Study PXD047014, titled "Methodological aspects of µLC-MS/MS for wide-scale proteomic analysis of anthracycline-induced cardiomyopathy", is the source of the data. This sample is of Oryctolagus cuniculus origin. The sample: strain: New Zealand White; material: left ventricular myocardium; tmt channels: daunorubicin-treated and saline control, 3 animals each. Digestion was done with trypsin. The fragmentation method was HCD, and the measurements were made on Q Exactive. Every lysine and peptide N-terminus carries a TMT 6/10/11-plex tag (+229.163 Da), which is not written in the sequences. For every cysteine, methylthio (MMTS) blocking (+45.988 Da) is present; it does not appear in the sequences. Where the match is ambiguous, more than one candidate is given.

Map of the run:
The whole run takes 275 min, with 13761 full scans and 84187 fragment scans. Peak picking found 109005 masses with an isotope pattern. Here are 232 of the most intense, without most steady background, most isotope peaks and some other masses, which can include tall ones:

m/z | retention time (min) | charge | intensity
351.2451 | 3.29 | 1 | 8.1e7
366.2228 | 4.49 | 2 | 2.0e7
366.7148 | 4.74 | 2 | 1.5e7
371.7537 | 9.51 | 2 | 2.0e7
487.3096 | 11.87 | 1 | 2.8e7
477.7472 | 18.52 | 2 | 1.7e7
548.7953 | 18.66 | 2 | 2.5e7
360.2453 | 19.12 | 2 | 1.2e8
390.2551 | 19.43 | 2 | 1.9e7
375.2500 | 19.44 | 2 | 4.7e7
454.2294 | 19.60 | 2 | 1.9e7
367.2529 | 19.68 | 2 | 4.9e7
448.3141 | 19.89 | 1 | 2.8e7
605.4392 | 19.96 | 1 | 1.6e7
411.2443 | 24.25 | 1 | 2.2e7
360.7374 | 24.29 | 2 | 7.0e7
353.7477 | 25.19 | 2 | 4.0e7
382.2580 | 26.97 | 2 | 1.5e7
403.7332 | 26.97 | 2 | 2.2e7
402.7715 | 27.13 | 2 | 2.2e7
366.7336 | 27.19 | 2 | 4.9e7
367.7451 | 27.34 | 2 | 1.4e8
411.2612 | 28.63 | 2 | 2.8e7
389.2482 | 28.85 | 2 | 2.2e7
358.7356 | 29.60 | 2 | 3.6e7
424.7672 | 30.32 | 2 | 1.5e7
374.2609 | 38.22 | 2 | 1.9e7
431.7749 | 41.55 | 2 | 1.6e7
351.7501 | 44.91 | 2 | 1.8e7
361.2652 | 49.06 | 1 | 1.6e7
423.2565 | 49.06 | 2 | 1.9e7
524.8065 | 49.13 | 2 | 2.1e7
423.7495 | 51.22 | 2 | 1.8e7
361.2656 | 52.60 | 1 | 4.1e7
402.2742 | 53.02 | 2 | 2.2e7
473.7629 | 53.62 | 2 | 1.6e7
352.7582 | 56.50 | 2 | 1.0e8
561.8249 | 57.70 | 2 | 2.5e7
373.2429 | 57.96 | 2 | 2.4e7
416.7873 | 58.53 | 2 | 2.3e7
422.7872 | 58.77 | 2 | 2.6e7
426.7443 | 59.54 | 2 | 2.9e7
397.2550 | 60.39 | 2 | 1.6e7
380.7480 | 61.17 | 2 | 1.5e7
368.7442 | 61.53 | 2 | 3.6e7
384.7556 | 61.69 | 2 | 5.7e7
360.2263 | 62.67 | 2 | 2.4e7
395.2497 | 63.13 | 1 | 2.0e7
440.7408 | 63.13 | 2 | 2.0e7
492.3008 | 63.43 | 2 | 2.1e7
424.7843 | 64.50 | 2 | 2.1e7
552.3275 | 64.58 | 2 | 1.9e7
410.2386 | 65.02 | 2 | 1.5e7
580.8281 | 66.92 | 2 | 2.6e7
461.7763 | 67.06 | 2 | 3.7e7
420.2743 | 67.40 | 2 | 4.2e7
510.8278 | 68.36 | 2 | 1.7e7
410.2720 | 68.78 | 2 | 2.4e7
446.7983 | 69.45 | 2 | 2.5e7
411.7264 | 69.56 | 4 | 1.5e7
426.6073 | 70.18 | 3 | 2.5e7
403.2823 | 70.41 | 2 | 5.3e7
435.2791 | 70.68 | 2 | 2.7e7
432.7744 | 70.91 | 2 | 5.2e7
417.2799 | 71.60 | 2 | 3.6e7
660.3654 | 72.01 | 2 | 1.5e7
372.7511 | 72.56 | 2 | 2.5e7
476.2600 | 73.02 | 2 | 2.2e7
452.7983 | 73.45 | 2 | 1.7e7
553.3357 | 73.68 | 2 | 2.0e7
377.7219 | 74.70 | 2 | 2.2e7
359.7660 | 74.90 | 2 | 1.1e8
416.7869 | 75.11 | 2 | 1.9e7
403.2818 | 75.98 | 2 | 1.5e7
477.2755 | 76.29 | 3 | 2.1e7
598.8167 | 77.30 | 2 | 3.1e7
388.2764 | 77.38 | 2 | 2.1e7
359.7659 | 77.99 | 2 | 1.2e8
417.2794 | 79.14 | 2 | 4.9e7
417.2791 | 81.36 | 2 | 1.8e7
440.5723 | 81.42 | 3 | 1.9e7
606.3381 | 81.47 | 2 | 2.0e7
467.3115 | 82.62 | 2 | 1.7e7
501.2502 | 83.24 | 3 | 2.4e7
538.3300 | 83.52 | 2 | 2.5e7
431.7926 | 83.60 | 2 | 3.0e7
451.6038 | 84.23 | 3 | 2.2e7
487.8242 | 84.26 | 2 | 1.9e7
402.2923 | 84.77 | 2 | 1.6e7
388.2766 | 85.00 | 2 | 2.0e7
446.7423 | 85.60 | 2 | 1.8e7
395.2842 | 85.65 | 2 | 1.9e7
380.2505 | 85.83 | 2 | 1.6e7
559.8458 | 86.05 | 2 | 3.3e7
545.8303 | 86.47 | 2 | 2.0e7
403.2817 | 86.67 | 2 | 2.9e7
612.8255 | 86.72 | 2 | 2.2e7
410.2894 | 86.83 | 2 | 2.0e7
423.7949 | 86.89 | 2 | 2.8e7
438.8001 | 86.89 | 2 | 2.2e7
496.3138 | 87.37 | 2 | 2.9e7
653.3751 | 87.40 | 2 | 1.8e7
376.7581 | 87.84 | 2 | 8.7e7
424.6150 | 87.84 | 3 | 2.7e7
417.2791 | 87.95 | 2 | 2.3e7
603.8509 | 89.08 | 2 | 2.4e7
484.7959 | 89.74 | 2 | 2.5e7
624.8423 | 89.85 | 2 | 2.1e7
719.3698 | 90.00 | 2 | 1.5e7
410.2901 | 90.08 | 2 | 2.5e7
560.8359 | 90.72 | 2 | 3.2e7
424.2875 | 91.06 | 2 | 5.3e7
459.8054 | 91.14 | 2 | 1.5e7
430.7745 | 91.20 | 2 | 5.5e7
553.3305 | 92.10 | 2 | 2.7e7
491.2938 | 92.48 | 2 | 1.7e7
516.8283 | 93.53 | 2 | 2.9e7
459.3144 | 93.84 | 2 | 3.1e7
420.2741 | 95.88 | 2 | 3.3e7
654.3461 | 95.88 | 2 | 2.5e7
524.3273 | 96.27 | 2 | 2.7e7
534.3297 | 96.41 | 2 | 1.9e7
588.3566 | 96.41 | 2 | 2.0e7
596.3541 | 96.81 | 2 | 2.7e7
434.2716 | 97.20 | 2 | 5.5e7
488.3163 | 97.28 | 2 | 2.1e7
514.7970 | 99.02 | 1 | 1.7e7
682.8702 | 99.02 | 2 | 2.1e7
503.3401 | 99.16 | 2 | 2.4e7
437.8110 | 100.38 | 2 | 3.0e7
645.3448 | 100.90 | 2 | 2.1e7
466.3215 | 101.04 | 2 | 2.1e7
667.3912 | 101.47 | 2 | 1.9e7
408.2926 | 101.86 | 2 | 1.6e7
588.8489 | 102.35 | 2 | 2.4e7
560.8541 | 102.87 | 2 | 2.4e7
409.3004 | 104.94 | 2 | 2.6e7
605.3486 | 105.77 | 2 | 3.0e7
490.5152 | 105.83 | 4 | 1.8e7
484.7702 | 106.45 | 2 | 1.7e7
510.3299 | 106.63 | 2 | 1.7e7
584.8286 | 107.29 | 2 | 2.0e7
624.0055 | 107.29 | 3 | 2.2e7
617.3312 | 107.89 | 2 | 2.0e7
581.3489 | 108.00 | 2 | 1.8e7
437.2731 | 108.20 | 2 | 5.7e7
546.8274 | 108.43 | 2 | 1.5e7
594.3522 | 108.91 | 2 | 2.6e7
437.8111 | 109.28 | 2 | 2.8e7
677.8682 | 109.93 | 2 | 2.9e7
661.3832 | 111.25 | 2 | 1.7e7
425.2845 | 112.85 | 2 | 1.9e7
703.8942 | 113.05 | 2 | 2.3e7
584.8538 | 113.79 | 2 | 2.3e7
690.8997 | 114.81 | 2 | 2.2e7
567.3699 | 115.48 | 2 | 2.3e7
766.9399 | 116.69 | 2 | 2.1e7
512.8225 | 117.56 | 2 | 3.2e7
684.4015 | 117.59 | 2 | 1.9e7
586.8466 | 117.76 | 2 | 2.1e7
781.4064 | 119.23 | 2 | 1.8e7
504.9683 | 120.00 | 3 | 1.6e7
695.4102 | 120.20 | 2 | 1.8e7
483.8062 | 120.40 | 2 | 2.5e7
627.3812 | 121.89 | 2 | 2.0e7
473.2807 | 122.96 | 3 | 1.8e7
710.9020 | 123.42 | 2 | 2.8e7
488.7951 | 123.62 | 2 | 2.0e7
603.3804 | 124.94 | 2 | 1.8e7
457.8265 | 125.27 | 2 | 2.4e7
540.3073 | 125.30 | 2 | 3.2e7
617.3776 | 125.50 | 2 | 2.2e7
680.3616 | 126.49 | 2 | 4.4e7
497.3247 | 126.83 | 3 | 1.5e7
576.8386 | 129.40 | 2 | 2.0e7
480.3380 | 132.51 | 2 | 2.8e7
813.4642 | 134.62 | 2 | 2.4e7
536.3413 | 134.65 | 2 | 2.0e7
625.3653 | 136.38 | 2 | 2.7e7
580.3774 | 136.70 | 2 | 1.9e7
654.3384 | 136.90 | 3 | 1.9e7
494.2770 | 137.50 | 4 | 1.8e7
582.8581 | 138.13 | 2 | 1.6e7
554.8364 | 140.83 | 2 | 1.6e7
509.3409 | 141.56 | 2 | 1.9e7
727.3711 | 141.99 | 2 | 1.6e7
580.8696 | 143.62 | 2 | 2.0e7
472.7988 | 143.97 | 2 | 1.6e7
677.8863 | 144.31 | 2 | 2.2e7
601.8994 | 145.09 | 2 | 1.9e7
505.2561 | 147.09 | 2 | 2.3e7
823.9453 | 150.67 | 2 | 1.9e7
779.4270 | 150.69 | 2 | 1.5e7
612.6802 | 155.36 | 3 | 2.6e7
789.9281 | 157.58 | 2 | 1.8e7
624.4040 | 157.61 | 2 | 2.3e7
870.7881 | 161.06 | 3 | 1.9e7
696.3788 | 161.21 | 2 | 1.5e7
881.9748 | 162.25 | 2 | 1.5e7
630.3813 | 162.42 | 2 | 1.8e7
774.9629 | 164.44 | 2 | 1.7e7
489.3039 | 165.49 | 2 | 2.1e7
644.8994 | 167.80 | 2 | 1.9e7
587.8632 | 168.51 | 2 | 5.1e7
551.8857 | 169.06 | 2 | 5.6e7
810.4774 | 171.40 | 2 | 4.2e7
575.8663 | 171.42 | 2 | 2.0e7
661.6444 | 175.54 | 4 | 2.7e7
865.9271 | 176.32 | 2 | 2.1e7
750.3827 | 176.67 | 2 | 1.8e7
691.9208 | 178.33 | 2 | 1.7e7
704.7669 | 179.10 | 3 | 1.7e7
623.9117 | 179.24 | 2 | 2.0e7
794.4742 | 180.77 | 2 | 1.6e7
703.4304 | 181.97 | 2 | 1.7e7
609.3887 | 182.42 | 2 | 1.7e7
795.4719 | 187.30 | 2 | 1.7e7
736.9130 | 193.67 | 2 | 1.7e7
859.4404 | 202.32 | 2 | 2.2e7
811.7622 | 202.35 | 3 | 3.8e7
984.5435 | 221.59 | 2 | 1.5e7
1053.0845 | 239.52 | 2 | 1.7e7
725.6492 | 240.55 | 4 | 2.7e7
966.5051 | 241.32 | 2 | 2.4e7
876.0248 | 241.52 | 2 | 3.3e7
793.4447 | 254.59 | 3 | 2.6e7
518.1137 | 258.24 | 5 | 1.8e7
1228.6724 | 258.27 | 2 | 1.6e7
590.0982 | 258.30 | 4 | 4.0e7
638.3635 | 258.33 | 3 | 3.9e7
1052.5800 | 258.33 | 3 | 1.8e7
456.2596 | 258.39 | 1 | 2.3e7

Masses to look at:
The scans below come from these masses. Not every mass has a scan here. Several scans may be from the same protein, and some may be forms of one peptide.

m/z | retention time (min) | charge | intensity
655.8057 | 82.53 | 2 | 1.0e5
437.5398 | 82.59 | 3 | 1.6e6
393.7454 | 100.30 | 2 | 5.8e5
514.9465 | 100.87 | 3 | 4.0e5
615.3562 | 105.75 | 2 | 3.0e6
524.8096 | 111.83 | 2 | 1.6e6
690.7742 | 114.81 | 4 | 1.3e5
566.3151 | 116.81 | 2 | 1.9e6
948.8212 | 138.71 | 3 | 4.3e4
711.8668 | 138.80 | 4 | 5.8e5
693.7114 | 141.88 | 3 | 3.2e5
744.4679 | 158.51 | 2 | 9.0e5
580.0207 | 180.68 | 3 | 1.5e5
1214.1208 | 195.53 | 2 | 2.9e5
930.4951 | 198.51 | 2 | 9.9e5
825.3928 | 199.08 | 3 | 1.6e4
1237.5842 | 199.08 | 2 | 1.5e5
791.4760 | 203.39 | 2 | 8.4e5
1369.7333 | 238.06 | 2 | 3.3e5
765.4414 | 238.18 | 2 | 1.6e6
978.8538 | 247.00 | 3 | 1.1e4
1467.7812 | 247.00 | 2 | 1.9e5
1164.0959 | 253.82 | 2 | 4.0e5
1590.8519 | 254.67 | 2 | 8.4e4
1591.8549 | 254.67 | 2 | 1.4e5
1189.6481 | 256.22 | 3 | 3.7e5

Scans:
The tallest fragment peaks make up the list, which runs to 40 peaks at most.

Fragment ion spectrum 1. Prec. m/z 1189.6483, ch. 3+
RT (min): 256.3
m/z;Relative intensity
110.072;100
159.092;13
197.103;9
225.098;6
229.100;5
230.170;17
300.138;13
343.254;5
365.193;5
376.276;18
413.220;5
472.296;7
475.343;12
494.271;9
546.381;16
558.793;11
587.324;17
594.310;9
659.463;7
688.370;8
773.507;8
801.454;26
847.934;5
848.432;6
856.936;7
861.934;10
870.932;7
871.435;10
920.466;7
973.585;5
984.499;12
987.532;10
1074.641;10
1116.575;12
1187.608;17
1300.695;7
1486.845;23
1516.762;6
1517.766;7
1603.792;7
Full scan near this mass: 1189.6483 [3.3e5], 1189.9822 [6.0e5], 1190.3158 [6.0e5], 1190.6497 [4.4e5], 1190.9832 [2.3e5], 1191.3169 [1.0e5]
Call: LEDTLWEALTDSHVQIPMAITAENLAVK
Certainty: 99%
Lower-ranked matches: -
Source protein: Acetyl-CoA acyltransferase 2 (ACAA2, A0A5F9C1N1)
Assignments: 110.07 (imm. H) | 159.09 (imm. W) | 197.10 (SH-28 internal) | 225.10 (SH internal) | 229.10 (PM internal) | 230.17 (cleaved tag) | 300.14 (PMA internal) | 343.25 (b1) | 365.19 (HVQ internal) | 376.28 (y1) | 413.22 (IPMA internal) | 472.30 (b2) | 475.34 (y2) | 546.38 (y3) | 587.32 (b3) | 659.46 (y4) | 688.37 (b4) | 773.51 (y5) | 801.45 (b5) | 861.93 (b13-18^2) | 870.93 (b13^2) | 871.44 (b13^2 13C) | 920.47 (b14^2) | 973.59 (y7) | 984.50 (b15^2) | 987.53 (b6) | 1074.64 (y8) | 1116.58 (b7) | 1187.61 (b8) | 1300.70 (b9) | 1486.85 (y12) | 1516.76 (b11) | 1517.77 (b11 13C) | 1603.79 (b12)

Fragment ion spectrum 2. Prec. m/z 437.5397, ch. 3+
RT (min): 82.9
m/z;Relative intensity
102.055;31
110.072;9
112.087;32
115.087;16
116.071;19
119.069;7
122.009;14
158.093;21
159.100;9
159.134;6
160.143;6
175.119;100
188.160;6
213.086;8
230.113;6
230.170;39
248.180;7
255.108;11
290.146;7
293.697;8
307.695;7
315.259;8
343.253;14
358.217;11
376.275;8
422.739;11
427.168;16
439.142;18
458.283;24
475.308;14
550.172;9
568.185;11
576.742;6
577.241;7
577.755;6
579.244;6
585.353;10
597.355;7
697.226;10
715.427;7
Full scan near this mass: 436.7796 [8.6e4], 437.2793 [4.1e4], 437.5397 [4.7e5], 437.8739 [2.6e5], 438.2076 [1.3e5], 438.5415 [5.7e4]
Call: IDREECDR
Certainty: 99%
Lower-ranked matches: -
Source protein: Acetyl-CoA acyltransferase 2 (ACAA2, A0A5F9C1N1)
Assignments: 102.06 (imm. E) | 112.09 (imm. R-17) | 158.09 (y1-17) | 175.12 (y1) | 230.17 (cleaved tag) | 290.15 (y2) | 307.70 (b3^2) | 315.26 (a1) | 343.25 (b1) | 427.17 (y6^2) | 439.14 (y3) | 458.28 (b2) | 550.17 (y4-18) | 568.19 (y4) | 597.36 (b3-17) | 697.23 (y5)

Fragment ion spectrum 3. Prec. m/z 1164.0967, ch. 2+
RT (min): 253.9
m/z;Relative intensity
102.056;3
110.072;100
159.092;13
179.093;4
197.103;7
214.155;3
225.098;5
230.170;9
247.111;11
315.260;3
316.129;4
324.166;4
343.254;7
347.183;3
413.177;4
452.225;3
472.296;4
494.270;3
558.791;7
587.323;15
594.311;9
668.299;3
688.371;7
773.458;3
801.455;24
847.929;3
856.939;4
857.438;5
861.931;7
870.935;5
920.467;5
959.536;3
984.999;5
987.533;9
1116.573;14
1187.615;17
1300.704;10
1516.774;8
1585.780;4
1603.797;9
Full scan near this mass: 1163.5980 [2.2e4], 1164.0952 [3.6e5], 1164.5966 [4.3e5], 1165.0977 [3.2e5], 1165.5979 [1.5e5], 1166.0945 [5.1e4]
Against scan 1, the neutral mass is about 1239.74 Da lighter. Recurring here: that scan's b6, b7, b8, b9, b11, b12, b13^2 and b14^2.
Call: LEDTLWEALTDSHVQIPM
Certainty: 99%
Lower-ranked matches: -
Source protein: Acetyl-CoA acyltransferase 2 (ACAA2, A0A5F9C1N1)
Assignments: 102.06 (imm. E) | 110.07 (imm. H) | 159.09 (imm. W) | 197.10 (SH-28 internal) | 225.10 (SH internal) | 230.17 (cleaved tag) | 247.11 (y2) | 315.26 (a1) | 316.13 (WE internal) | 324.17 (SHV internal) | 343.25 (b1) | 452.23 (SHVQ internal) | 472.30 (b2) | 587.32 (b3) | 688.37 (b4) | 773.46 (a5) | 801.46 (b5) | 861.93 (b13-18^2) | 870.94 (b13^2) | 920.47 (b14^2) | 959.54 (a6) | 987.53 (b6) | 1116.57 (b7) | 1187.62 (b8) | 1300.70 (b9) | 1516.77 (b11) | 1585.78 (b12-18) | 1603.80 (b12)

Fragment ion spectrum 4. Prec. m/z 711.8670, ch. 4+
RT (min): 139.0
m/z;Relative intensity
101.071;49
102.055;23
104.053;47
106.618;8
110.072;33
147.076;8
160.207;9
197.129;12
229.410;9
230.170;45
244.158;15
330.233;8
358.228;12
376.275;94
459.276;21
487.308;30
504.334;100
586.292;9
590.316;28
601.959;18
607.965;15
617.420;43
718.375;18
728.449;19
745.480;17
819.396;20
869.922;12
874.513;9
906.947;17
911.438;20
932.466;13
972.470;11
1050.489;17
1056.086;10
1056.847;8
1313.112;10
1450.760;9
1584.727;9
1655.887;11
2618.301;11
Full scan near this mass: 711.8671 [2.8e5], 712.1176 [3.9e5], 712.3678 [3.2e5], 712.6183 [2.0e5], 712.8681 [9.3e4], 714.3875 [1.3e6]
Call: QTMQVDEHARPDTTMEQLQK
Certainty: 99%
Lower-ranked matches: -
Source protein: Acetyl-CoA acyltransferase 2 (ACAA2, A0A5F9C1N1)
Assignments: 101.07 (imm. Q) | 102.06 (imm. E) | 104.05 (imm. M) | 110.07 (imm. H) | 230.17 (cleaved tag) | 244.16 (y2-17^2) | 330.23 (a1) | 358.23 (b1) | 376.28 (y1) | 459.28 (b2) | 487.31 (y2-17) | 504.33 (y2) | 590.32 (b3) | 617.42 (y3) | 718.38 (b4) | 728.45 (y4-17) | 745.48 (y4) | 819.40 (b12^2) | 869.92 (b13^2) | 874.51 (y5) | 911.44 (b14-18^2) | 932.47 (b6) | 1050.49 (b16^2)

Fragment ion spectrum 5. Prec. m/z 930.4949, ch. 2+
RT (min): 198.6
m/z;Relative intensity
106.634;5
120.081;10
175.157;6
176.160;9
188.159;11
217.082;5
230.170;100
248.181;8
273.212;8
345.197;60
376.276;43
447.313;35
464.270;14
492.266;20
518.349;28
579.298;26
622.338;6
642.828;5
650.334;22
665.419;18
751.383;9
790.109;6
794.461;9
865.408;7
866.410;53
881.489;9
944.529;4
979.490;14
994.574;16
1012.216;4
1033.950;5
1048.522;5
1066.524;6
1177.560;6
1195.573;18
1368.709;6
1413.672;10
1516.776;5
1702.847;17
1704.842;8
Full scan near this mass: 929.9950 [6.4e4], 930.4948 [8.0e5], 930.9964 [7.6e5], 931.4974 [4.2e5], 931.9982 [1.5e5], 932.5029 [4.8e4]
Call: DFSATDLSEFAAK
Certainty: 99%
Lower-ranked matches: -
Source protein: Acetyl-CoA acyltransferase 2 (ACAA2, A0A5F9C1N1)
Assignments: 120.08 (imm. F) | 217.08 (TD internal) | 230.17 (cleaved tag) | 345.20 (b1) | 376.28 (y1) | 447.31 (y2) | 464.27 (a2) | 492.27 (b2) | 518.35 (y3) | 579.30 (b3) | 622.34 (a4) | 650.33 (b4) | 665.42 (y4) | 751.38 (b5) | 794.46 (y5) | 866.41 (b6) | 881.49 (y6) | 979.49 (b7) | 994.57 (y7) | 1048.52 (b8-18) | 1066.52 (b8) | 1177.56 (b9-18) | 1195.57 (b9) | 1368.71 (y11) | 1413.67 (b11)

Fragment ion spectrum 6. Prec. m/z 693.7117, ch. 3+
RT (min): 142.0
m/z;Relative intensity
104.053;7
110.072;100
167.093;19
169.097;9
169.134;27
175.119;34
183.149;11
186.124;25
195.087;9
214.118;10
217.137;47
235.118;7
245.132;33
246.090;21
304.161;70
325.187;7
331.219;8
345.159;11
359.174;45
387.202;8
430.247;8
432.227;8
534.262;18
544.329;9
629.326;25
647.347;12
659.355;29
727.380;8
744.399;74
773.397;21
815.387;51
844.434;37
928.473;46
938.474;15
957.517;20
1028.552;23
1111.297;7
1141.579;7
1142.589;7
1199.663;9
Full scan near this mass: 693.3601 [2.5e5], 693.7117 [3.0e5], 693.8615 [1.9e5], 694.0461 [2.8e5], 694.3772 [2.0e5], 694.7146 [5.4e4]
Call: TNVN[Deamidated]GGAIALGHPLGGSGTR
Certainty: 98%
Lower-ranked matches: -
Source protein: Acetyl-CoA acyltransferase 2 (ACAA2, A0A5F9C1N1)
Assignments: 110.07 (imm. H) | 167.09 (GH-28 internal) | 175.12 (y1) | 186.12 (NV-28 internal) | 195.09 (GH internal) | 214.12 (NV internal) | 235.12 (HP internal) | 325.19 (PLGG internal) | 331.22 (b1) | 432.23 (y9-18^2) | 534.26 (y6) | 544.33 (b3) | 647.35 (y7) | 659.36 (b4) | 744.40 (y8) | 773.40 (b6) | 844.43 (b7) | 938.47 (y10) | 957.52 (b8) | 1028.55 (b9)

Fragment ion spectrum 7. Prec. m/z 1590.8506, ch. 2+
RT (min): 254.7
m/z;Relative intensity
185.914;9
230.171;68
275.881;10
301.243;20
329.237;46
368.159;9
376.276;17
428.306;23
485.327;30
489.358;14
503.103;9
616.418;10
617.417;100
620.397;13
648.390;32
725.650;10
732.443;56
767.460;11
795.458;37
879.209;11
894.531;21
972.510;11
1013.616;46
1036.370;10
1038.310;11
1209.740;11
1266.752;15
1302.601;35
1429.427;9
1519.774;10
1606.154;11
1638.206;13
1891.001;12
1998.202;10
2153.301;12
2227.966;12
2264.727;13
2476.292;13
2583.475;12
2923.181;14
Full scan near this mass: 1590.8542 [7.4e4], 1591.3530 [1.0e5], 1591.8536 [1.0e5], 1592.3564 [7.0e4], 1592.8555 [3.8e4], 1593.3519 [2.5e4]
Call: VVGYFVSGCDPTIMGIGPVPAIN[Deamidated]GALK
Certainty: 99%
Lower-ranked matches: -
Source protein: Acetyl-CoA acyltransferase 2 (ACAA2, A0A5F9C1N1)
Assignments: 230.17 (cleaved tag) | 301.24 (a1) | 329.24 (b1) | 368.16 (GYF internal) | 376.28 (y1) | 428.31 (b2) | 485.33 (b3) | 489.36 (y2) | 617.42 (y4) | 620.40 (a4) | 648.39 (b4) | 732.44 (y5) | 767.46 (a5) | 795.46 (b5) | 894.53 (b6) | 1013.62 (y8) | 1209.74 (y10) | 1266.75 (y11) | 1302.60 (b10)

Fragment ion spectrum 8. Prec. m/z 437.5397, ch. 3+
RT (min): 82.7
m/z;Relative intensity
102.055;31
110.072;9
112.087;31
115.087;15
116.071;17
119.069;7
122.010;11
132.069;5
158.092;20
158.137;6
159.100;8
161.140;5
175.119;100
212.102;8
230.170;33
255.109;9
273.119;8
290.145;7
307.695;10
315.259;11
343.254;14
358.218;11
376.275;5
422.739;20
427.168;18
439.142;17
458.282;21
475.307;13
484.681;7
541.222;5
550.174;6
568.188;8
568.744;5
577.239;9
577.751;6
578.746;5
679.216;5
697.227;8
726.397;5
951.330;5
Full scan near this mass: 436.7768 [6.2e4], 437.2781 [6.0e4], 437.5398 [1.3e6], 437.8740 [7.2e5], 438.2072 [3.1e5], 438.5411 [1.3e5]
The same precursor as scan 2 and at about the same time. Recurring here: that scan's b2, b3^2, y1, y2, y3, y4, y5 and y6^2.
Call: IDREECDR
Certainty: 99%
Lower-ranked matches: -
Source protein: Acetyl-CoA acyltransferase 2 (ACAA2, A0A5F9C1N1)
Assignments: 102.06 (imm. E) | 112.09 (imm. R-17) | 158.09 (y1-17) | 175.12 (y1) | 230.17 (cleaved tag) | 273.12 (y2-17) | 290.15 (y2) | 307.70 (b3^2) | 315.26 (a1) | 343.25 (b1) | 427.17 (y6^2) | 439.14 (y3) | 458.28 (b2) | 484.68 (y7^2) | 550.17 (y4-18) | 568.19 (y4) | 568.74 (b7^2) | 679.22 (y5-18) | 697.23 (y5) | 726.40 (b4-17) | 951.33 (y7-17)

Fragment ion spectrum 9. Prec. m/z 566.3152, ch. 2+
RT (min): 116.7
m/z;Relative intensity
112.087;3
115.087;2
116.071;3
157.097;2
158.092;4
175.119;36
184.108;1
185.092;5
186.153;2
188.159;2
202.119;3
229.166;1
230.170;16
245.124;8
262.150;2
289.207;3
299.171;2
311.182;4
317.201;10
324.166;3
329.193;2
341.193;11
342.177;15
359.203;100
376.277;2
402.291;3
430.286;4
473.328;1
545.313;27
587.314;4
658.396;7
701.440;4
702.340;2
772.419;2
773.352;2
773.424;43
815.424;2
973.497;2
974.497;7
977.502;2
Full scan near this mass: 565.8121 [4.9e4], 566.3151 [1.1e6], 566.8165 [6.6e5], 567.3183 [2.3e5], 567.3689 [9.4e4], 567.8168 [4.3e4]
Call: SLDLDPSR
Certainty: 99%
Lower-ranked matches: -
Source protein: Acetyl-CoA acyltransferase 2 (ACAA2, A0A5F9C1N1)
Assignments: 112.09 (imm. R-17) | 157.10 (PS-28 internal) | 158.09 (y1-17) | 175.12 (y1) | 185.09 (PS internal) | 230.17 (cleaved tag) | 245.12 (y2-17) | 262.15 (y2) | 289.21 (a1) | 317.20 (b1) | 341.19 (y3-18) | 342.18 (y3-17) | 359.20 (y3) | 402.29 (a2) | 430.29 (b2) | 545.31 (b3) | 587.31 (y5) | 658.40 (b4) | 702.34 (y6) | 773.42 (b5) | 815.42 (y7)

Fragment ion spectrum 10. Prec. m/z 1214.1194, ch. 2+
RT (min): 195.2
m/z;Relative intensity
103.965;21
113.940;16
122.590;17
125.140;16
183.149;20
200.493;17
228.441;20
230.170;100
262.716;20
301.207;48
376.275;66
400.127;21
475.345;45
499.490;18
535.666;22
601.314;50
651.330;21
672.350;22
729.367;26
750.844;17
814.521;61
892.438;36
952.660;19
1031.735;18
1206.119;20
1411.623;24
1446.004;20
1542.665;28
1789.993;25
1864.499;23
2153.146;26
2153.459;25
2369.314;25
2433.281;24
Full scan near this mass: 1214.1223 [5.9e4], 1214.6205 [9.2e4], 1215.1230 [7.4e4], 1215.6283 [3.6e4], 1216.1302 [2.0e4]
Call: AANDAGYFNEEMAPIEVK
Certainty: 99%
Lower-ranked matches: -
Source protein: Acetyl-CoA acyltransferase 2 (ACAA2, A0A5F9C1N1)
Assignments: 230.17 (cleaved tag) | 301.21 (b1) | 376.28 (y1) | 475.35 (y2) | 601.31 (b4) | 672.35 (b5) | 729.37 (b6) | 814.52 (y5) | 892.44 (b7) | 1411.62 (b11) | 1542.67 (b12)

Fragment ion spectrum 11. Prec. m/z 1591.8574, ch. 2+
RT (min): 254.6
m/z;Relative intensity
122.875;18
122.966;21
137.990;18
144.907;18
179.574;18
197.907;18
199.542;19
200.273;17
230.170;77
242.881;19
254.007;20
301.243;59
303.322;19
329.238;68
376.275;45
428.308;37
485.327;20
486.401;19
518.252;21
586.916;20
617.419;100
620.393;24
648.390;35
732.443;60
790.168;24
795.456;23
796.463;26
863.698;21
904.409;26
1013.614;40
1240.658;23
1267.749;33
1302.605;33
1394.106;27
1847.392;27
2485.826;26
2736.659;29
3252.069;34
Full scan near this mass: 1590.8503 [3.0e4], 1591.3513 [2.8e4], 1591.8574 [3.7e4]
Call: VVGYFVSGCDPTIMGIGPVPAIN[Deamidated]GALK with an M+2 precursor
Certainty: 90%
Lower-ranked matches: -
Source protein: Acetyl-CoA acyltransferase 2 (ACAA2, A0A5F9C1N1)
Assignments: 230.17 (cleaved tag) | 301.24 (a1) | 329.24 (b1) | 376.28 (y1) | 428.31 (b2) | 485.33 (b3) | 617.42 (y4) | 620.39 (a4) | 648.39 (b4) | 732.44 (y5) | 795.46 (b5) | 796.46 (b5 13C) | 1013.61 (y8) | 1302.61 (b10)

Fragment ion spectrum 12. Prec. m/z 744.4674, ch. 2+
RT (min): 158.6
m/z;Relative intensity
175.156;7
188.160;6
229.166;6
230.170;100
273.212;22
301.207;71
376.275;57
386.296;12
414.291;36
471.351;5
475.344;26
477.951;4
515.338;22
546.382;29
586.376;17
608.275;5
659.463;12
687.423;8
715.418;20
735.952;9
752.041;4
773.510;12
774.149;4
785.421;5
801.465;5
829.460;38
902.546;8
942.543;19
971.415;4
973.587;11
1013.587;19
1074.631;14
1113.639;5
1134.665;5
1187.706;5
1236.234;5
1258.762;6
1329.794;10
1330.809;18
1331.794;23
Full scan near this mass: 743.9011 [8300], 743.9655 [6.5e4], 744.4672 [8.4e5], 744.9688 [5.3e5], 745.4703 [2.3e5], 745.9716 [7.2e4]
Relative to scan 1, the neutral mass is about 2079.00 Da lighter. Shared peaks include scan 1's y1, y2, y3, y4, y5, y7 and y8.
Call: AITAENLAVK
Certainty: 99%
Lower-ranked matches: -
Source protein: Acetyl-CoA acyltransferase 2 (ACAA2, A0A5F9C1N1)
Assignments: 230.17 (cleaved tag) | 273.21 (a1) | 301.21 (b1) | 376.28 (y1) | 386.30 (a2) | 414.29 (b2) | 475.34 (y2) | 515.34 (b3) | 546.38 (y3) | 586.38 (b4) | 659.46 (y4) | 687.42 (a5) | 715.42 (b5) | 735.95 (precursor-17^2) | 773.51 (y5) | 801.47 (a6) | 829.46 (b6) | 902.55 (y6) | 942.54 (b7) | 973.59 (y7) | 1013.59 (b8) | 1074.63 (y8)

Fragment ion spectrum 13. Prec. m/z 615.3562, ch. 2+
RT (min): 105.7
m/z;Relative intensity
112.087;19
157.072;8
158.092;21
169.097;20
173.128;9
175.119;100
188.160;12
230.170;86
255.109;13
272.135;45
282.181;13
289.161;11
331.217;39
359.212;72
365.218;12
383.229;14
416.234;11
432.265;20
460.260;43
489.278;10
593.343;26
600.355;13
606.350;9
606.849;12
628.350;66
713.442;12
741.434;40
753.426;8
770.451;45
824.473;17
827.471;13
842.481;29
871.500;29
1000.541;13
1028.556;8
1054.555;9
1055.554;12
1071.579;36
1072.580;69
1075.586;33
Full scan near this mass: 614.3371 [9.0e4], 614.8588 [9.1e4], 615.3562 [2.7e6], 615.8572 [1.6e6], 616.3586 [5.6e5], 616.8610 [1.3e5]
Call: ETPALTVNR
Certainty: 99%
Lower-ranked matches: -
Source protein: Acetyl-CoA acyltransferase 2 (ACAA2, A0A5F9C1N1)
Assignments: 112.09 (imm. R-17) | 158.09 (y1-17) | 169.10 (PA internal) | 175.12 (y1) | 230.17 (cleaved tag) | 272.14 (y2-17) | 282.18 (PAL internal) | 289.16 (y2) | 331.22 (a1) | 359.21 (b1) | 383.23 (TPAL internal) | 432.27 (a2) | 460.26 (b2) | 489.28 (y4) | 600.36 (a4) | 606.35 (precursor-18^2) | 606.85 (precursor-17^2) | 628.35 (b4) | 713.44 (a5) | 741.43 (b5) | 753.43 (y7-17) | 770.45 (y7) | 824.47 (b6-18) | 842.48 (b6) | 871.50 (y8)

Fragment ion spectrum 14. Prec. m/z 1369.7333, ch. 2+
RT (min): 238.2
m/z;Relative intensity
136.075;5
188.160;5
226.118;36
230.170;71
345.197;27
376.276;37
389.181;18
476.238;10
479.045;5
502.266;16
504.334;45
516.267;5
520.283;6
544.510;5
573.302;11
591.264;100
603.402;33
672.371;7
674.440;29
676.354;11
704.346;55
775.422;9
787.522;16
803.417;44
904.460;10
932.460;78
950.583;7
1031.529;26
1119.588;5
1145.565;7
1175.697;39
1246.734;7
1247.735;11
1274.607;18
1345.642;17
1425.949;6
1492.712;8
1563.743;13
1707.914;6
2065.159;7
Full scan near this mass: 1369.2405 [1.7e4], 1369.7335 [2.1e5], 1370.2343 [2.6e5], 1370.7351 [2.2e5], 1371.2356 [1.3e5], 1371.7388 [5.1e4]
Call: DMDLVEVNEAFAPQYLAVQK
Certainty: 99%
Lower-ranked matches: -
Source protein: Acetyl-CoA acyltransferase 2 (ACAA2, A0A5F9C1N1)
Assignments: 136.08 (imm. Y) | 226.12 (PQ internal) | 230.17 (cleaved tag) | 345.20 (b1) | 376.28 (y1) | 389.18 (PQY internal) | 476.24 (b2) | 502.27 (PQYL internal) | 504.33 (y2) | 573.30 (PQYLA internal) | 591.26 (b3) | 603.40 (y3) | 672.37 (PQYLAV internal) | 674.44 (y4) | 676.35 (a4) | 704.35 (b4) | 775.42 (a5) | 787.52 (y5) | 803.42 (b5) | 904.46 (a6) | 932.46 (b6) | 950.58 (y6) | 1031.53 (b7) | 1145.57 (b8) | 1175.70 (y8) | 1246.73 (y9) | 1274.61 (b9) | 1345.64 (b10) | 1492.71 (b11) | 1563.74 (b12) | 1707.91 (y13)

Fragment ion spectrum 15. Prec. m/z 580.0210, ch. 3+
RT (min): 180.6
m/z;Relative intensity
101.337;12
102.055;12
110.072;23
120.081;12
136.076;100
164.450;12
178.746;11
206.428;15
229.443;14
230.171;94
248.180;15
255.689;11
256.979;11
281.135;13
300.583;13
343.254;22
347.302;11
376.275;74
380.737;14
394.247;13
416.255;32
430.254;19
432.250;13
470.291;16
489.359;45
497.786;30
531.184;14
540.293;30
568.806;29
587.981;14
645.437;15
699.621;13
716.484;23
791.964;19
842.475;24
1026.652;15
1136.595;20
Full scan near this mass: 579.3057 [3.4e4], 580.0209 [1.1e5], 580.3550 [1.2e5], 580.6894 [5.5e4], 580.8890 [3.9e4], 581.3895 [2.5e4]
Call: RTPFGAYGGLLK
Certainty: 99%
Lower-ranked matches: -
Source protein: Acetyl-CoA acyltransferase 2 (ACAA2, A0A5F9C1N1)
Assignments: 120.08 (imm. F) | 136.08 (imm. Y) | 230.17 (cleaved tag) | 376.28 (y1) | 430.25 (b6^2) | 470.29 (b2-17) | 489.36 (y2) | 540.29 (b8^2) | 568.81 (b9^2) | 716.48 (y5) | 842.48 (b6-17) | 1136.60 (b9)

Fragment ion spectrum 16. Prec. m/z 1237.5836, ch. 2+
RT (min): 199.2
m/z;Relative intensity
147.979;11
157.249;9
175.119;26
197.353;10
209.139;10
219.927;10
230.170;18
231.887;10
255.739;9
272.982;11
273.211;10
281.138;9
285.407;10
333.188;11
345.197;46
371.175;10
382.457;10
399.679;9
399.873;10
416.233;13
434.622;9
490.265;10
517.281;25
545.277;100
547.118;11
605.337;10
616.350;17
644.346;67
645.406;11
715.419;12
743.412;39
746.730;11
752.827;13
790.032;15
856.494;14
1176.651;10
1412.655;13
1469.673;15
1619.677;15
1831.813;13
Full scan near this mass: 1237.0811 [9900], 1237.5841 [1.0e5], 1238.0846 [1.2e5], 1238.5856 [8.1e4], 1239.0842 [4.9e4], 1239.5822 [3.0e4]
Call: DAEVVLCGGTESMSQSPYAVR
Certainty: 99%
Lower-ranked matches: -
Source protein: Acetyl-CoA acyltransferase 2 (ACAA2, A0A5F9C1N1)
Assignments: 175.12 (y1) | 230.17 (cleaved tag) | 345.20 (b1) | 416.23 (b2) | 517.28 (a3) | 545.28 (b3) | 605.34 (y5) | 616.35 (a4) | 644.35 (b4) | 715.42 (a5) | 743.41 (b5) | 856.49 (b6) | 1412.66 (y13) | 1469.67 (y14)

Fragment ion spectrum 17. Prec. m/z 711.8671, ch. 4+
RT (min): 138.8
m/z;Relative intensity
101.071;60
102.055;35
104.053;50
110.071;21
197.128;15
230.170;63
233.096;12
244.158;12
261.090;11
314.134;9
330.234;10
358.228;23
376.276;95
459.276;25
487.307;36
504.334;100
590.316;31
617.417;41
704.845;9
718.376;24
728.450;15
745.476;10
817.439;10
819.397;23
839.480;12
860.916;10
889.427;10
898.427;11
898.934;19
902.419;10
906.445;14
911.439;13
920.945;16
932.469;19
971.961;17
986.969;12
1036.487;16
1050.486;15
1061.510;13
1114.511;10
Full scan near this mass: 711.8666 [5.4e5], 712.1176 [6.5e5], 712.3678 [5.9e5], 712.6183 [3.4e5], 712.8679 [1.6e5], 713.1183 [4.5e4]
Same precursor as scan 4 and at about the same time. Shared peaks include scan 4's b4, b6, b12^2, b16^2, y1, y2, y3 and y4.
Call: QTMQVDEHARPDTTMEQLQK
Certainty: 99%
Lower-ranked matches: -
Source protein: Acetyl-CoA acyltransferase 2 (ACAA2, A0A5F9C1N1)
Assignments: 101.07 (imm. Q) | 102.06 (imm. E) | 104.05 (imm. M) | 110.07 (imm. H) | 230.17 (cleaved tag) | 233.10 (TM internal) | 244.16 (y2-17^2) | 261.09 (ME internal) | 314.13 (PDT internal) | 330.23 (a1) | 358.23 (b1) | 376.28 (y1) | 459.28 (b2) | 487.31 (y2-17) | 504.33 (y2) | 590.32 (b3) | 617.42 (y3) | 704.85 (b10-17^2) | 718.38 (b4) | 728.45 (y4-17) | 745.48 (y4) | 817.44 (b5) | 819.40 (b12^2) | 860.92 (b13-18^2) | 911.44 (b14-18^2) | 932.47 (b6) | 1050.49 (b16^2) | 1061.51 (b7) | 1114.51 (b17^2)

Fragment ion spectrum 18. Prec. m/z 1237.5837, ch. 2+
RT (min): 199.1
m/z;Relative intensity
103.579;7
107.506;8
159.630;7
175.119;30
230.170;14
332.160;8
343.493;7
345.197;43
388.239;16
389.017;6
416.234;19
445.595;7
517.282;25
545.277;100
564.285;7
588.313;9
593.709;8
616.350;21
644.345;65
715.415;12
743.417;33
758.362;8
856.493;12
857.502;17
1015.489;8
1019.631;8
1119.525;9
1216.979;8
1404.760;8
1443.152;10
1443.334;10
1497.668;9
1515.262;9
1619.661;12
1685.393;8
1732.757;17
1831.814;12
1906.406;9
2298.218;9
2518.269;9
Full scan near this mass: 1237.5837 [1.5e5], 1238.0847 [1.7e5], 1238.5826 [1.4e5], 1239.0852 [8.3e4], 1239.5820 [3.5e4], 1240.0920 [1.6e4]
Same precursor as scan 16 and at about the same time. Shared peaks include scan 16's b1, b2, b3, b4, b5, b6 and y1.
Call: DAEVVLCGGTESMSQSPYAVR
Certainty: 90%
Lower-ranked matches: -
Source protein: Acetyl-CoA acyltransferase 2 (ACAA2, A0A5F9C1N1)
Assignments: 175.12 (y1) | 230.17 (cleaved tag) | 332.16 (PYA internal) | 345.20 (b1) | 388.24 (a2) | 416.23 (b2) | 517.28 (a3) | 545.28 (b3) | 588.31 (y5-17) | 616.35 (a4) | 644.35 (b4) | 715.42 (a5) | 743.42 (b5) | 856.49 (b6)

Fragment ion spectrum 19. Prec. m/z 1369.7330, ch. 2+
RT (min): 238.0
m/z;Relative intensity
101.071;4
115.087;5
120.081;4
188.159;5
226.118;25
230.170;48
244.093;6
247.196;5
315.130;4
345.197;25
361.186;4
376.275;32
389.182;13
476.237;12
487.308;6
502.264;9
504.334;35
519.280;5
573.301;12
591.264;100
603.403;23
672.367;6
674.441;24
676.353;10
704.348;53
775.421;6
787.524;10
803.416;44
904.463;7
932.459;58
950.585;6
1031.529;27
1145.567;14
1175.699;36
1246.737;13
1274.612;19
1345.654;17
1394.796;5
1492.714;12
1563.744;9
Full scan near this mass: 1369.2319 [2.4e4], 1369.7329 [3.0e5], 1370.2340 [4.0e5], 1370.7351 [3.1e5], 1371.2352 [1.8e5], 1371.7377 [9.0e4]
Same precursor as scan 14 and at about the same time. Recurring here: scan 14's y1, y2, y3, y4, y5, y6, y8 and y9.
Call: DMDLVEVNEAFAPQYLAVQK
Certainty: 99%
Lower-ranked matches: -
Source protein: Acetyl-CoA acyltransferase 2 (ACAA2, A0A5F9C1N1)
Assignments: 101.07 (imm. Q) | 120.08 (imm. F) | 226.12 (PQ internal) | 230.17 (cleaved tag) | 244.09 (NE internal) | 315.13 (NEA internal) | 345.20 (b1) | 376.28 (y1) | 389.18 (PQY internal) | 476.24 (b2) | 487.31 (y2-17) | 502.26 (PQYL internal) | 504.33 (y2) | 573.30 (PQYLA internal) | 591.26 (b3) | 603.40 (y3) | 672.37 (PQYLAV internal) | 674.44 (y4) | 676.35 (a4) | 704.35 (b4) | 775.42 (a5) | 787.52 (y5) | 803.42 (b5) | 904.46 (a6) | 932.46 (b6) | 950.59 (y6) | 1031.53 (b7) | 1145.57 (b8) | 1175.70 (y8) | 1246.74 (y9) | 1274.61 (b9) | 1345.65 (b10) | 1492.71 (b11) | 1563.74 (b12)

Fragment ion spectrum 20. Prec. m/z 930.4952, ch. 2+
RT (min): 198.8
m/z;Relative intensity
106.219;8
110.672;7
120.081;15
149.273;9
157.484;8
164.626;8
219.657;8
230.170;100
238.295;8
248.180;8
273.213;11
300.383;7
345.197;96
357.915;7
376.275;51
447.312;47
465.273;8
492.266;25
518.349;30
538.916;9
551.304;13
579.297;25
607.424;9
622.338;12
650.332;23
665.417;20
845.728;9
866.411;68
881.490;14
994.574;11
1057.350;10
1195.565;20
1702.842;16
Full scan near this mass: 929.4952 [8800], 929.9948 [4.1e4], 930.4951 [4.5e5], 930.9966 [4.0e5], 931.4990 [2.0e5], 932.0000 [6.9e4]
Same precursor as scan 5 and at about the same time. Recurring here: that scan's b6, b9, y1, y2, y3, y4, y6 and y7.
Call: DFSATDLSEFAAK
Certainty: 99%
Lower-ranked matches: -
Source protein: Acetyl-CoA acyltransferase 2 (ACAA2, A0A5F9C1N1)
Assignments: 120.08 (imm. F) | 230.17 (cleaved tag) | 345.20 (b1) | 376.28 (y1) | 447.31 (y2) | 492.27 (b2) | 518.35 (y3) | 551.30 (a3) | 579.30 (b3) | 622.34 (a4) | 650.33 (b4) | 665.42 (y4) | 866.41 (b6) | 881.49 (y6) | 994.57 (y7) | 1195.57 (b9)

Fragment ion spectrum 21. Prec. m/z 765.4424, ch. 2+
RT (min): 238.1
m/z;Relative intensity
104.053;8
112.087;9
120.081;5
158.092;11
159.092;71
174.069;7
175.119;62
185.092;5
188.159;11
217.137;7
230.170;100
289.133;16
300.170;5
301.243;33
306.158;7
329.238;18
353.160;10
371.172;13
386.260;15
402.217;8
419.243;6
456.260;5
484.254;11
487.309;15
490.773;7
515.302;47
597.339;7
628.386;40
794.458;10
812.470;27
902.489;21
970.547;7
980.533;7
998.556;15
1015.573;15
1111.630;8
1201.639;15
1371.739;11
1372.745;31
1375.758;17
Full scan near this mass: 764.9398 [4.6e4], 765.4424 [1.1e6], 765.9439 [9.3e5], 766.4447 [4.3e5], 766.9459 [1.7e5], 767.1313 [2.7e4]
Call: VGELPSWLLMR
Certainty: 99%
Lower-ranked matches: -
Source protein: ATP synthase F(0) complex subunit f, mitochondrial (A0A5F9D598)
Assignments: 104.05 (imm. M) | 112.09 (imm. R-17) | 158.09 (y1-17) | 159.09 (imm. W) | 175.12 (y1) | 185.09 (PS internal) | 230.17 (cleaved tag) | 289.13 (y2-17) | 300.17 (WL internal) | 301.24 (a1) | 306.16 (y2) | 329.24 (b1) | 353.16 (PSW-18 internal) | 371.17 (PSW internal) | 386.26 (b2) | 402.22 (y3-17) | 419.24 (y3) | 484.25 (LPSW internal) | 487.31 (a3) | 515.30 (b3) | 597.34 (PSWLL internal) | 628.39 (b4) | 794.46 (b6-18) | 812.47 (b6) | 902.49 (y7) | 980.53 (b7-18) | 998.56 (b7) | 1015.57 (y8) | 1111.63 (b8) | 1201.64 (y10)

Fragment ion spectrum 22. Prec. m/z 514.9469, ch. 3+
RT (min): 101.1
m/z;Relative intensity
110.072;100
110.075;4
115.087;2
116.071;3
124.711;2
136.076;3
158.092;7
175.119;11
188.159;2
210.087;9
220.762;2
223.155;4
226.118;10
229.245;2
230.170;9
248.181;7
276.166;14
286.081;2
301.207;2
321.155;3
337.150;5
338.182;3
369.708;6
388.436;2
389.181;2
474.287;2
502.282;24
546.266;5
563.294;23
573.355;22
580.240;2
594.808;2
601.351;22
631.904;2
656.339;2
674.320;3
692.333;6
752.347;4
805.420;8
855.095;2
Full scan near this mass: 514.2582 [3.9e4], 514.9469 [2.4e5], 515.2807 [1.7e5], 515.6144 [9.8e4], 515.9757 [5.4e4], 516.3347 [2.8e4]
Call: ASGGVHIEPQYR
Certainty: 99%
Lower-ranked matches: -
Source protein: NADH dehydrogenase [ubiquinone] 1 beta subcomplex subunit 2, mitochondrial (NDUFB2, G1U4I9)
Assignments: 110.07 (imm. H) | 136.08 (imm. Y) | 158.09 (y1-17) | 175.12 (y1) | 226.12 (PQ internal) | 230.17 (cleaved tag) | 301.21 (b1) | 321.16 (y2-17) | 338.18 (y2) | 369.71 (b6^2) | 389.18 (PQY internal) | 474.29 (a4) | 502.28 (b4) | 546.27 (y4-17) | 563.29 (y4) | 573.36 (a5) | 601.35 (b5) | 674.32 (y5-18) | 692.33 (y5) | 805.42 (y6)

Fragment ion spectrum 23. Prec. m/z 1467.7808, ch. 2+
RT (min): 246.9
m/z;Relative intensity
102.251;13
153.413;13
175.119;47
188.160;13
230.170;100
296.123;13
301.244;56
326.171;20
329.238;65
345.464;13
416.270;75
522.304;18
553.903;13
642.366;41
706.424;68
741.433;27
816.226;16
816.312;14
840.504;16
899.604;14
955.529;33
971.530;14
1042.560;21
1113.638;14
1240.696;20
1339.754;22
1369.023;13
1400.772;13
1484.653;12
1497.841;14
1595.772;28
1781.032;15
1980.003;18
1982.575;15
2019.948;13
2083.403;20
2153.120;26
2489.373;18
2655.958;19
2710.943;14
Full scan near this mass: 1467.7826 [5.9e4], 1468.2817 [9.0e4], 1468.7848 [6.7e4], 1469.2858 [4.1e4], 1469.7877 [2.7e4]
Call: VSPEVVDSVVVGNVMQSSADAIYLAR
Certainty: 90%
Lower-ranked matches: -
Source protein: Acetyl-CoA acyltransferase 2 (ACAA2, A0A5F9C1N1)
Assignments: 175.12 (y1) | 230.17 (cleaved tag) | 301.24 (a1) | 326.17 (PEV internal) | 329.24 (b1) | 416.27 (b2) | 522.30 (y4) | 642.37 (b4) | 706.42 (y6) | 741.43 (b5) | 840.50 (b6) | 955.53 (b7) | 1042.56 (b8) | 1240.70 (b10) | 1339.75 (b11) | 1595.77 (y15) | 1980.00 (y19)

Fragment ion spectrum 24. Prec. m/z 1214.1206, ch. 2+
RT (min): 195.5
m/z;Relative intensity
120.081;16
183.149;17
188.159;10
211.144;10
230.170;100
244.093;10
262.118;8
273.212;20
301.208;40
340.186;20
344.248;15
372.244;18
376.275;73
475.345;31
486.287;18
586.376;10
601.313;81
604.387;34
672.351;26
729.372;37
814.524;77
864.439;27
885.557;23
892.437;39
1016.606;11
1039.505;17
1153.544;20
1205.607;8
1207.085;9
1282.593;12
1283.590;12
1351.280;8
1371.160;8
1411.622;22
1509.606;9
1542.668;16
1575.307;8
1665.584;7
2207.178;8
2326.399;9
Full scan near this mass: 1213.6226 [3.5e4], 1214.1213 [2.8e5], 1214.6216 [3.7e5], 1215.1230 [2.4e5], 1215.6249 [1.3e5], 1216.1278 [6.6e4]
The same precursor as scan 10 and at about the same time. The peaks in common include scan 10's b5, b6, b7, b11, b12, y1, y2 and y5.
Call: AANDAGYFNEEMAPIEVK
Certainty: 99%
Lower-ranked matches: -
Source protein: Acetyl-CoA acyltransferase 2 (ACAA2, A0A5F9C1N1)
Assignments: 120.08 (imm. F) | 183.15 (PI-28 internal) | 211.14 (PI internal) | 230.17 (cleaved tag) | 244.09 (NE internal) | 262.12 (FN internal) | 273.21 (a1) | 301.21 (b1) | 340.19 (PIE internal) | 344.25 (a2) | 372.24 (b2) | 376.28 (y1) | 475.35 (y2) | 486.29 (b3) | 586.38 (y3-18) | 601.31 (b4) | 604.39 (y3) | 672.35 (b5) | 729.37 (b6) | 814.52 (y5) | 864.44 (a7) | 885.56 (y6) | 892.44 (b7) | 1016.61 (y7) | 1039.51 (b8) | 1153.54 (b9) | 1205.61 (precursor-17^2) | 1282.59 (b10) | 1283.59 (b10 13C) | 1411.62 (b11) | 1542.67 (b12)

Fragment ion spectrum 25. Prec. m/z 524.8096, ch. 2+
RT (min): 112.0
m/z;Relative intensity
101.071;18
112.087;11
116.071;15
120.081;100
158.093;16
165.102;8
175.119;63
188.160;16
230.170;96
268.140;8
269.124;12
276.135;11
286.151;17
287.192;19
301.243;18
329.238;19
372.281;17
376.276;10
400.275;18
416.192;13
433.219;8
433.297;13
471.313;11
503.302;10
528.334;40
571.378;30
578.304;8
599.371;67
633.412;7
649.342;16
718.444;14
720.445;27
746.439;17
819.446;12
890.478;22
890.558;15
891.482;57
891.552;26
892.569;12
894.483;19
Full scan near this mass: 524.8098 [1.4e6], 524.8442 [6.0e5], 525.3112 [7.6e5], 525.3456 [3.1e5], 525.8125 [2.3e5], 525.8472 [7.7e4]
Call: GIAGAFQR
Certainty: 99%
Lower-ranked matches: -
Source protein: ATP synthase F(0) complex subunit f, mitochondrial (A0A5F9D598)
Assignments: 101.07 (imm. Q) | 112.09 (imm. R-17) | 120.08 (imm. F) | 158.09 (y1-17) | 175.12 (y1) | 230.17 (cleaved tag) | 276.14 (FQ internal) | 286.15 (y2-17) | 287.19 (b1) | 372.28 (a2) | 400.28 (b2) | 433.22 (y3-17) | 471.31 (b3) | 528.33 (b4) | 571.38 (a5) | 578.30 (y5) | 599.37 (b5) | 649.34 (y6) | 718.44 (a6) | 746.44 (b6)

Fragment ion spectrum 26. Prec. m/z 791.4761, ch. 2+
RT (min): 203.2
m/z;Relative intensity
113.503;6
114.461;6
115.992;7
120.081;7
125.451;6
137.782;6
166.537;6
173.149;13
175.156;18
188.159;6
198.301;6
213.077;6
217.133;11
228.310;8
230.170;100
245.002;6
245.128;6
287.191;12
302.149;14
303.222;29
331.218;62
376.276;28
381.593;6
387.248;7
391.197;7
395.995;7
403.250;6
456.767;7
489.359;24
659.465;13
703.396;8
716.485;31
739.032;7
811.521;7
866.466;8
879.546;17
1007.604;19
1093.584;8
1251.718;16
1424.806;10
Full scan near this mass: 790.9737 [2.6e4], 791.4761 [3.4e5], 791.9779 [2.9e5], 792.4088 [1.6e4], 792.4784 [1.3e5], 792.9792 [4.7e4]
Relative to scan 15, this peptide measures about 156.10 Da lighter. The peaks in common include scan 15's y1, y2 and y5.
Call: TPFGAYGGLLK
Certainty: 99%
Lower-ranked matches: -
Source protein: Acetyl-CoA acyltransferase 2 (ACAA2, A0A5F9C1N1)
Assignments: 120.08 (imm. F) | 217.13 (PF-28 internal) | 230.17 (cleaved tag) | 245.13 (PF internal) | 302.15 (PFG internal) | 303.22 (a1) | 331.22 (b1) | 376.28 (y1) | 391.20 (YGGL internal) | 489.36 (y2) | 659.47 (y4) | 703.40 (b5) | 716.49 (y5) | 866.47 (b6) | 879.55 (y6) | 1007.60 (y8) | 1093.58 (b9) | 1251.72 (y10)

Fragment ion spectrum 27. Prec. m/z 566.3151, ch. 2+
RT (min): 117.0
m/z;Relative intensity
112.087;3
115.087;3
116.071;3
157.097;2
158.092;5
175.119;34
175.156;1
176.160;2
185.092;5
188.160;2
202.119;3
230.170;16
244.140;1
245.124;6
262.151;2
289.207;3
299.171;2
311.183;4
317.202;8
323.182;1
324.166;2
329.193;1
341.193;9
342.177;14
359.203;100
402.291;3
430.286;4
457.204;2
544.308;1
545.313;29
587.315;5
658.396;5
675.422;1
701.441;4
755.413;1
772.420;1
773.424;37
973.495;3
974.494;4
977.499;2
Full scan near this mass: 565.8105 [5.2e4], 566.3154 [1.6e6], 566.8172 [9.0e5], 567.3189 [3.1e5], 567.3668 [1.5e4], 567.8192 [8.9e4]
Same precursor as scan 9 and at about the same time. The peaks in common include that scan's b2, b3, b4, b5, y1, y2, y3 and y5.
Call: SLDLDPSR
Certainty: 99%
Lower-ranked matches: -
Source protein: Acetyl-CoA acyltransferase 2 (ACAA2, A0A5F9C1N1)
Assignments: 112.09 (imm. R-17) | 157.10 (PS-28 internal) | 158.09 (y1-17) | 175.12 (y1) | 185.09 (PS internal) | 230.17 (cleaved tag) | 244.14 (y2-18) | 245.12 (y2-17) | 262.15 (y2) | 289.21 (a1) | 317.20 (b1) | 341.19 (y3-18) | 342.18 (y3-17) | 359.20 (y3) | 402.29 (a2) | 430.29 (b2) | 457.20 (y4-17) | 545.31 (b3) | 587.32 (y5) | 658.40 (b4) | 755.41 (b5-18) | 773.42 (b5)

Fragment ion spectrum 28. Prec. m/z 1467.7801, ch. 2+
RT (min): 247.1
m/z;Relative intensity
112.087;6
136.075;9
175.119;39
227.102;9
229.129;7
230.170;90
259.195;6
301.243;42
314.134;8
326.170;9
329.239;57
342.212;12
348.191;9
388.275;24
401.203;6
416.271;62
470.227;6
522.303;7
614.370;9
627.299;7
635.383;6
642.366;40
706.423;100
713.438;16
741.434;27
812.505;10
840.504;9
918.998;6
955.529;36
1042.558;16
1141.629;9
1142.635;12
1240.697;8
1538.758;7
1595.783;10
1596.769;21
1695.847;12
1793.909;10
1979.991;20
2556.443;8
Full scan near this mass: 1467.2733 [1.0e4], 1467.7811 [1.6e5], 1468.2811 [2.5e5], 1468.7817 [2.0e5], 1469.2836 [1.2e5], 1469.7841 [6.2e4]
Same precursor as scan 23 and at about the same time. The peaks in common include scan 23's b6, b7, b8, b10, y1, y4, y6 and y15.
Call: VSPEVVDSVVVGNVMQSSADAIYLAR
Certainty: 99%
Lower-ranked matches: -
Source protein: Acetyl-CoA acyltransferase 2 (ACAA2, A0A5F9C1N1)
Assignments: 112.09 (imm. R-17) | 136.08 (imm. Y) | 175.12 (y1) | 227.10 (PE internal) | 229.13 (y2-17) | 230.17 (cleaved tag) | 301.24 (a1) | 314.13 (SPE internal) | 326.17 (PEV internal) | 329.24 (b1) | 342.21 (y3-17) | 348.19 (AIY internal) | 388.28 (a2) | 401.20 (VVDS internal) | 416.27 (b2) | 522.30 (y4) | 614.37 (a4) | 627.30 (PEVVDS internal) | 635.38 (y5) | 642.37 (b4) | 706.42 (y6) | 713.44 (a5) | 741.43 (b5) | 812.51 (a6) | 840.50 (b6) | 955.53 (b7) | 1042.56 (b8) | 1141.63 (b9) | 1142.64 (b9 13C) | 1240.70 (b10) | 1538.76 (y14) | 1595.78 (y15) | 1793.91 (y17)

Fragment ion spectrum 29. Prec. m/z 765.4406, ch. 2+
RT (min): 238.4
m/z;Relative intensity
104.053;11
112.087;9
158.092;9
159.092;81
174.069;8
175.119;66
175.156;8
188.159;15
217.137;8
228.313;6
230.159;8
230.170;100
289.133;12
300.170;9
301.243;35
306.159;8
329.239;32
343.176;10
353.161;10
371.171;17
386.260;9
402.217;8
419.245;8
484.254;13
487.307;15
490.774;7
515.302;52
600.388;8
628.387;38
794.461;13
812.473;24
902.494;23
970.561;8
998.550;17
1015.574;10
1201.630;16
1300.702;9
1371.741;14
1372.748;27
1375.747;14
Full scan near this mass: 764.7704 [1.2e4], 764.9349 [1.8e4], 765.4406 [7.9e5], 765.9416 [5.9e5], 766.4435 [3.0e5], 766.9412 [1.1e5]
The same precursor as scan 21 and at about the same time. Recurring here: that scan's b6, b7, y1, y2, y3, y7, y8 and y10.
Call: VGELPSWLLMR
Certainty: 99%
Lower-ranked matches: -
Source protein: ATP synthase F(0) complex subunit f, mitochondrial (A0A5F9D598)
Assignments: 104.05 (imm. M) | 112.09 (imm. R-17) | 158.09 (y1-17) | 159.09 (imm. W) | 175.12 (y1) | 230.17 (cleaved tag) | 289.13 (y2-17) | 300.17 (WL internal) | 301.24 (a1) | 306.16 (y2) | 329.24 (b1) | 353.16 (PSW-18 internal) | 371.17 (PSW internal) | 386.26 (b2) | 402.22 (y3-17) | 419.25 (y3) | 484.25 (LPSW internal) | 487.31 (a3) | 515.30 (b3) | 600.39 (a4) | 628.39 (b4) | 794.46 (b6-18) | 812.47 (b6) | 902.49 (y7) | 970.56 (a7) | 998.55 (b7) | 1015.57 (y8) | 1201.63 (y10)

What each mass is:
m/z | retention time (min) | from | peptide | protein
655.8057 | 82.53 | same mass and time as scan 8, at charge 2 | IDREECDR | ACAA2
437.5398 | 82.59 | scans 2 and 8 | IDREECDR | ACAA2
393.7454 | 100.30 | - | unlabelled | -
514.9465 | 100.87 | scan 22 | ASGGVHIEPQYR | NDUFB2
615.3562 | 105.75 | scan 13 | ETPALTVNR | ACAA2
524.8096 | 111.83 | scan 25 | GIAGAFQR | ATP synthase F(0) complex subunit f, mitochondrial (A0A5F9D598)
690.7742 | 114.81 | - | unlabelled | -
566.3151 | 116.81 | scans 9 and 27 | SLDLDPSR | ACAA2
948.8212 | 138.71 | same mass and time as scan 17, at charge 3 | QTMQVDEHARPDTTMEQLQK | ACAA2
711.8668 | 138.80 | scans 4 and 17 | QTMQVDEHARPDTTMEQLQK | ACAA2
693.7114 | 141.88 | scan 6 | TNVN[Deamidated]GGAIALGHPLGGSGTR | ACAA2
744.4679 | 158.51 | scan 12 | AITAENLAVK | ACAA2
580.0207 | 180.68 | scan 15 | RTPFGAYGGLLK | ACAA2
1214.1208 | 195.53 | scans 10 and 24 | AANDAGYFNEEMAPIEVK | ACAA2
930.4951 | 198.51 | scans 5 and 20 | DFSATDLSEFAAK | ACAA2
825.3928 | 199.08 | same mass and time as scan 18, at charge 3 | DAEVVLCGGTESMSQSPYAVR | ACAA2
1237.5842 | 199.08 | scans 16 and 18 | DAEVVLCGGTESMSQSPYAVR | ACAA2
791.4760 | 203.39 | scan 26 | TPFGAYGGLLK | ACAA2
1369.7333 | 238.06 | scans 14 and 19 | DMDLVEVNEAFAPQYLAVQK | ACAA2
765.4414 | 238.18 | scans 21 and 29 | VGELPSWLLMR | ATP synthase F(0) complex subunit f, mitochondrial (A0A5F9D598)
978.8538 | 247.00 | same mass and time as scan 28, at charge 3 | VSPEVVDSVVVGNVMQSSADAIYLAR | ACAA2
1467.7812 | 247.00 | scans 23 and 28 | VSPEVVDSVVVGNVMQSSADAIYLAR | ACAA2
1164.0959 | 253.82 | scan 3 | LEDTLWEALTDSHVQIPM | ACAA2
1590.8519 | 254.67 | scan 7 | VVGYFVSGCDPTIMGIGPVPAIN[Deamidated]GALK | ACAA2
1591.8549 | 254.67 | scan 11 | VVGYFVSGCDPTIMGIGPVPAIN[Deamidated]GALK with an M+2 precursor | ACAA2
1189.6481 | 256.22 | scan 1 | LEDTLWEALTDSHVQIPMAITAENLAVK | ACAA2

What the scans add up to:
- Scans 1, 2, 3, 4, 5, 6, 7, 8, 9, 10, 11, 12, 13, 14, 15, 16, 17, 18, 19, 20, 23, 24, 26, 27 and 28: 16 peptides of Acetyl-CoA acyltransferase 2 (ACAA2, A0A5F9C1N1). These scans cover residues 14-38, 46-71, 82-90, 110-130, 144-171, 174-181, 192-209, 215-234, 279-305 and 313-360 of its 397 residues.
- Scans 21, 25 and 29: 2 peptides of ATP synthase F(0) complex subunit f, mitochondrial (A0A5F9D598). These scans cover residues 110-120 and 126-133 of its 181 residues.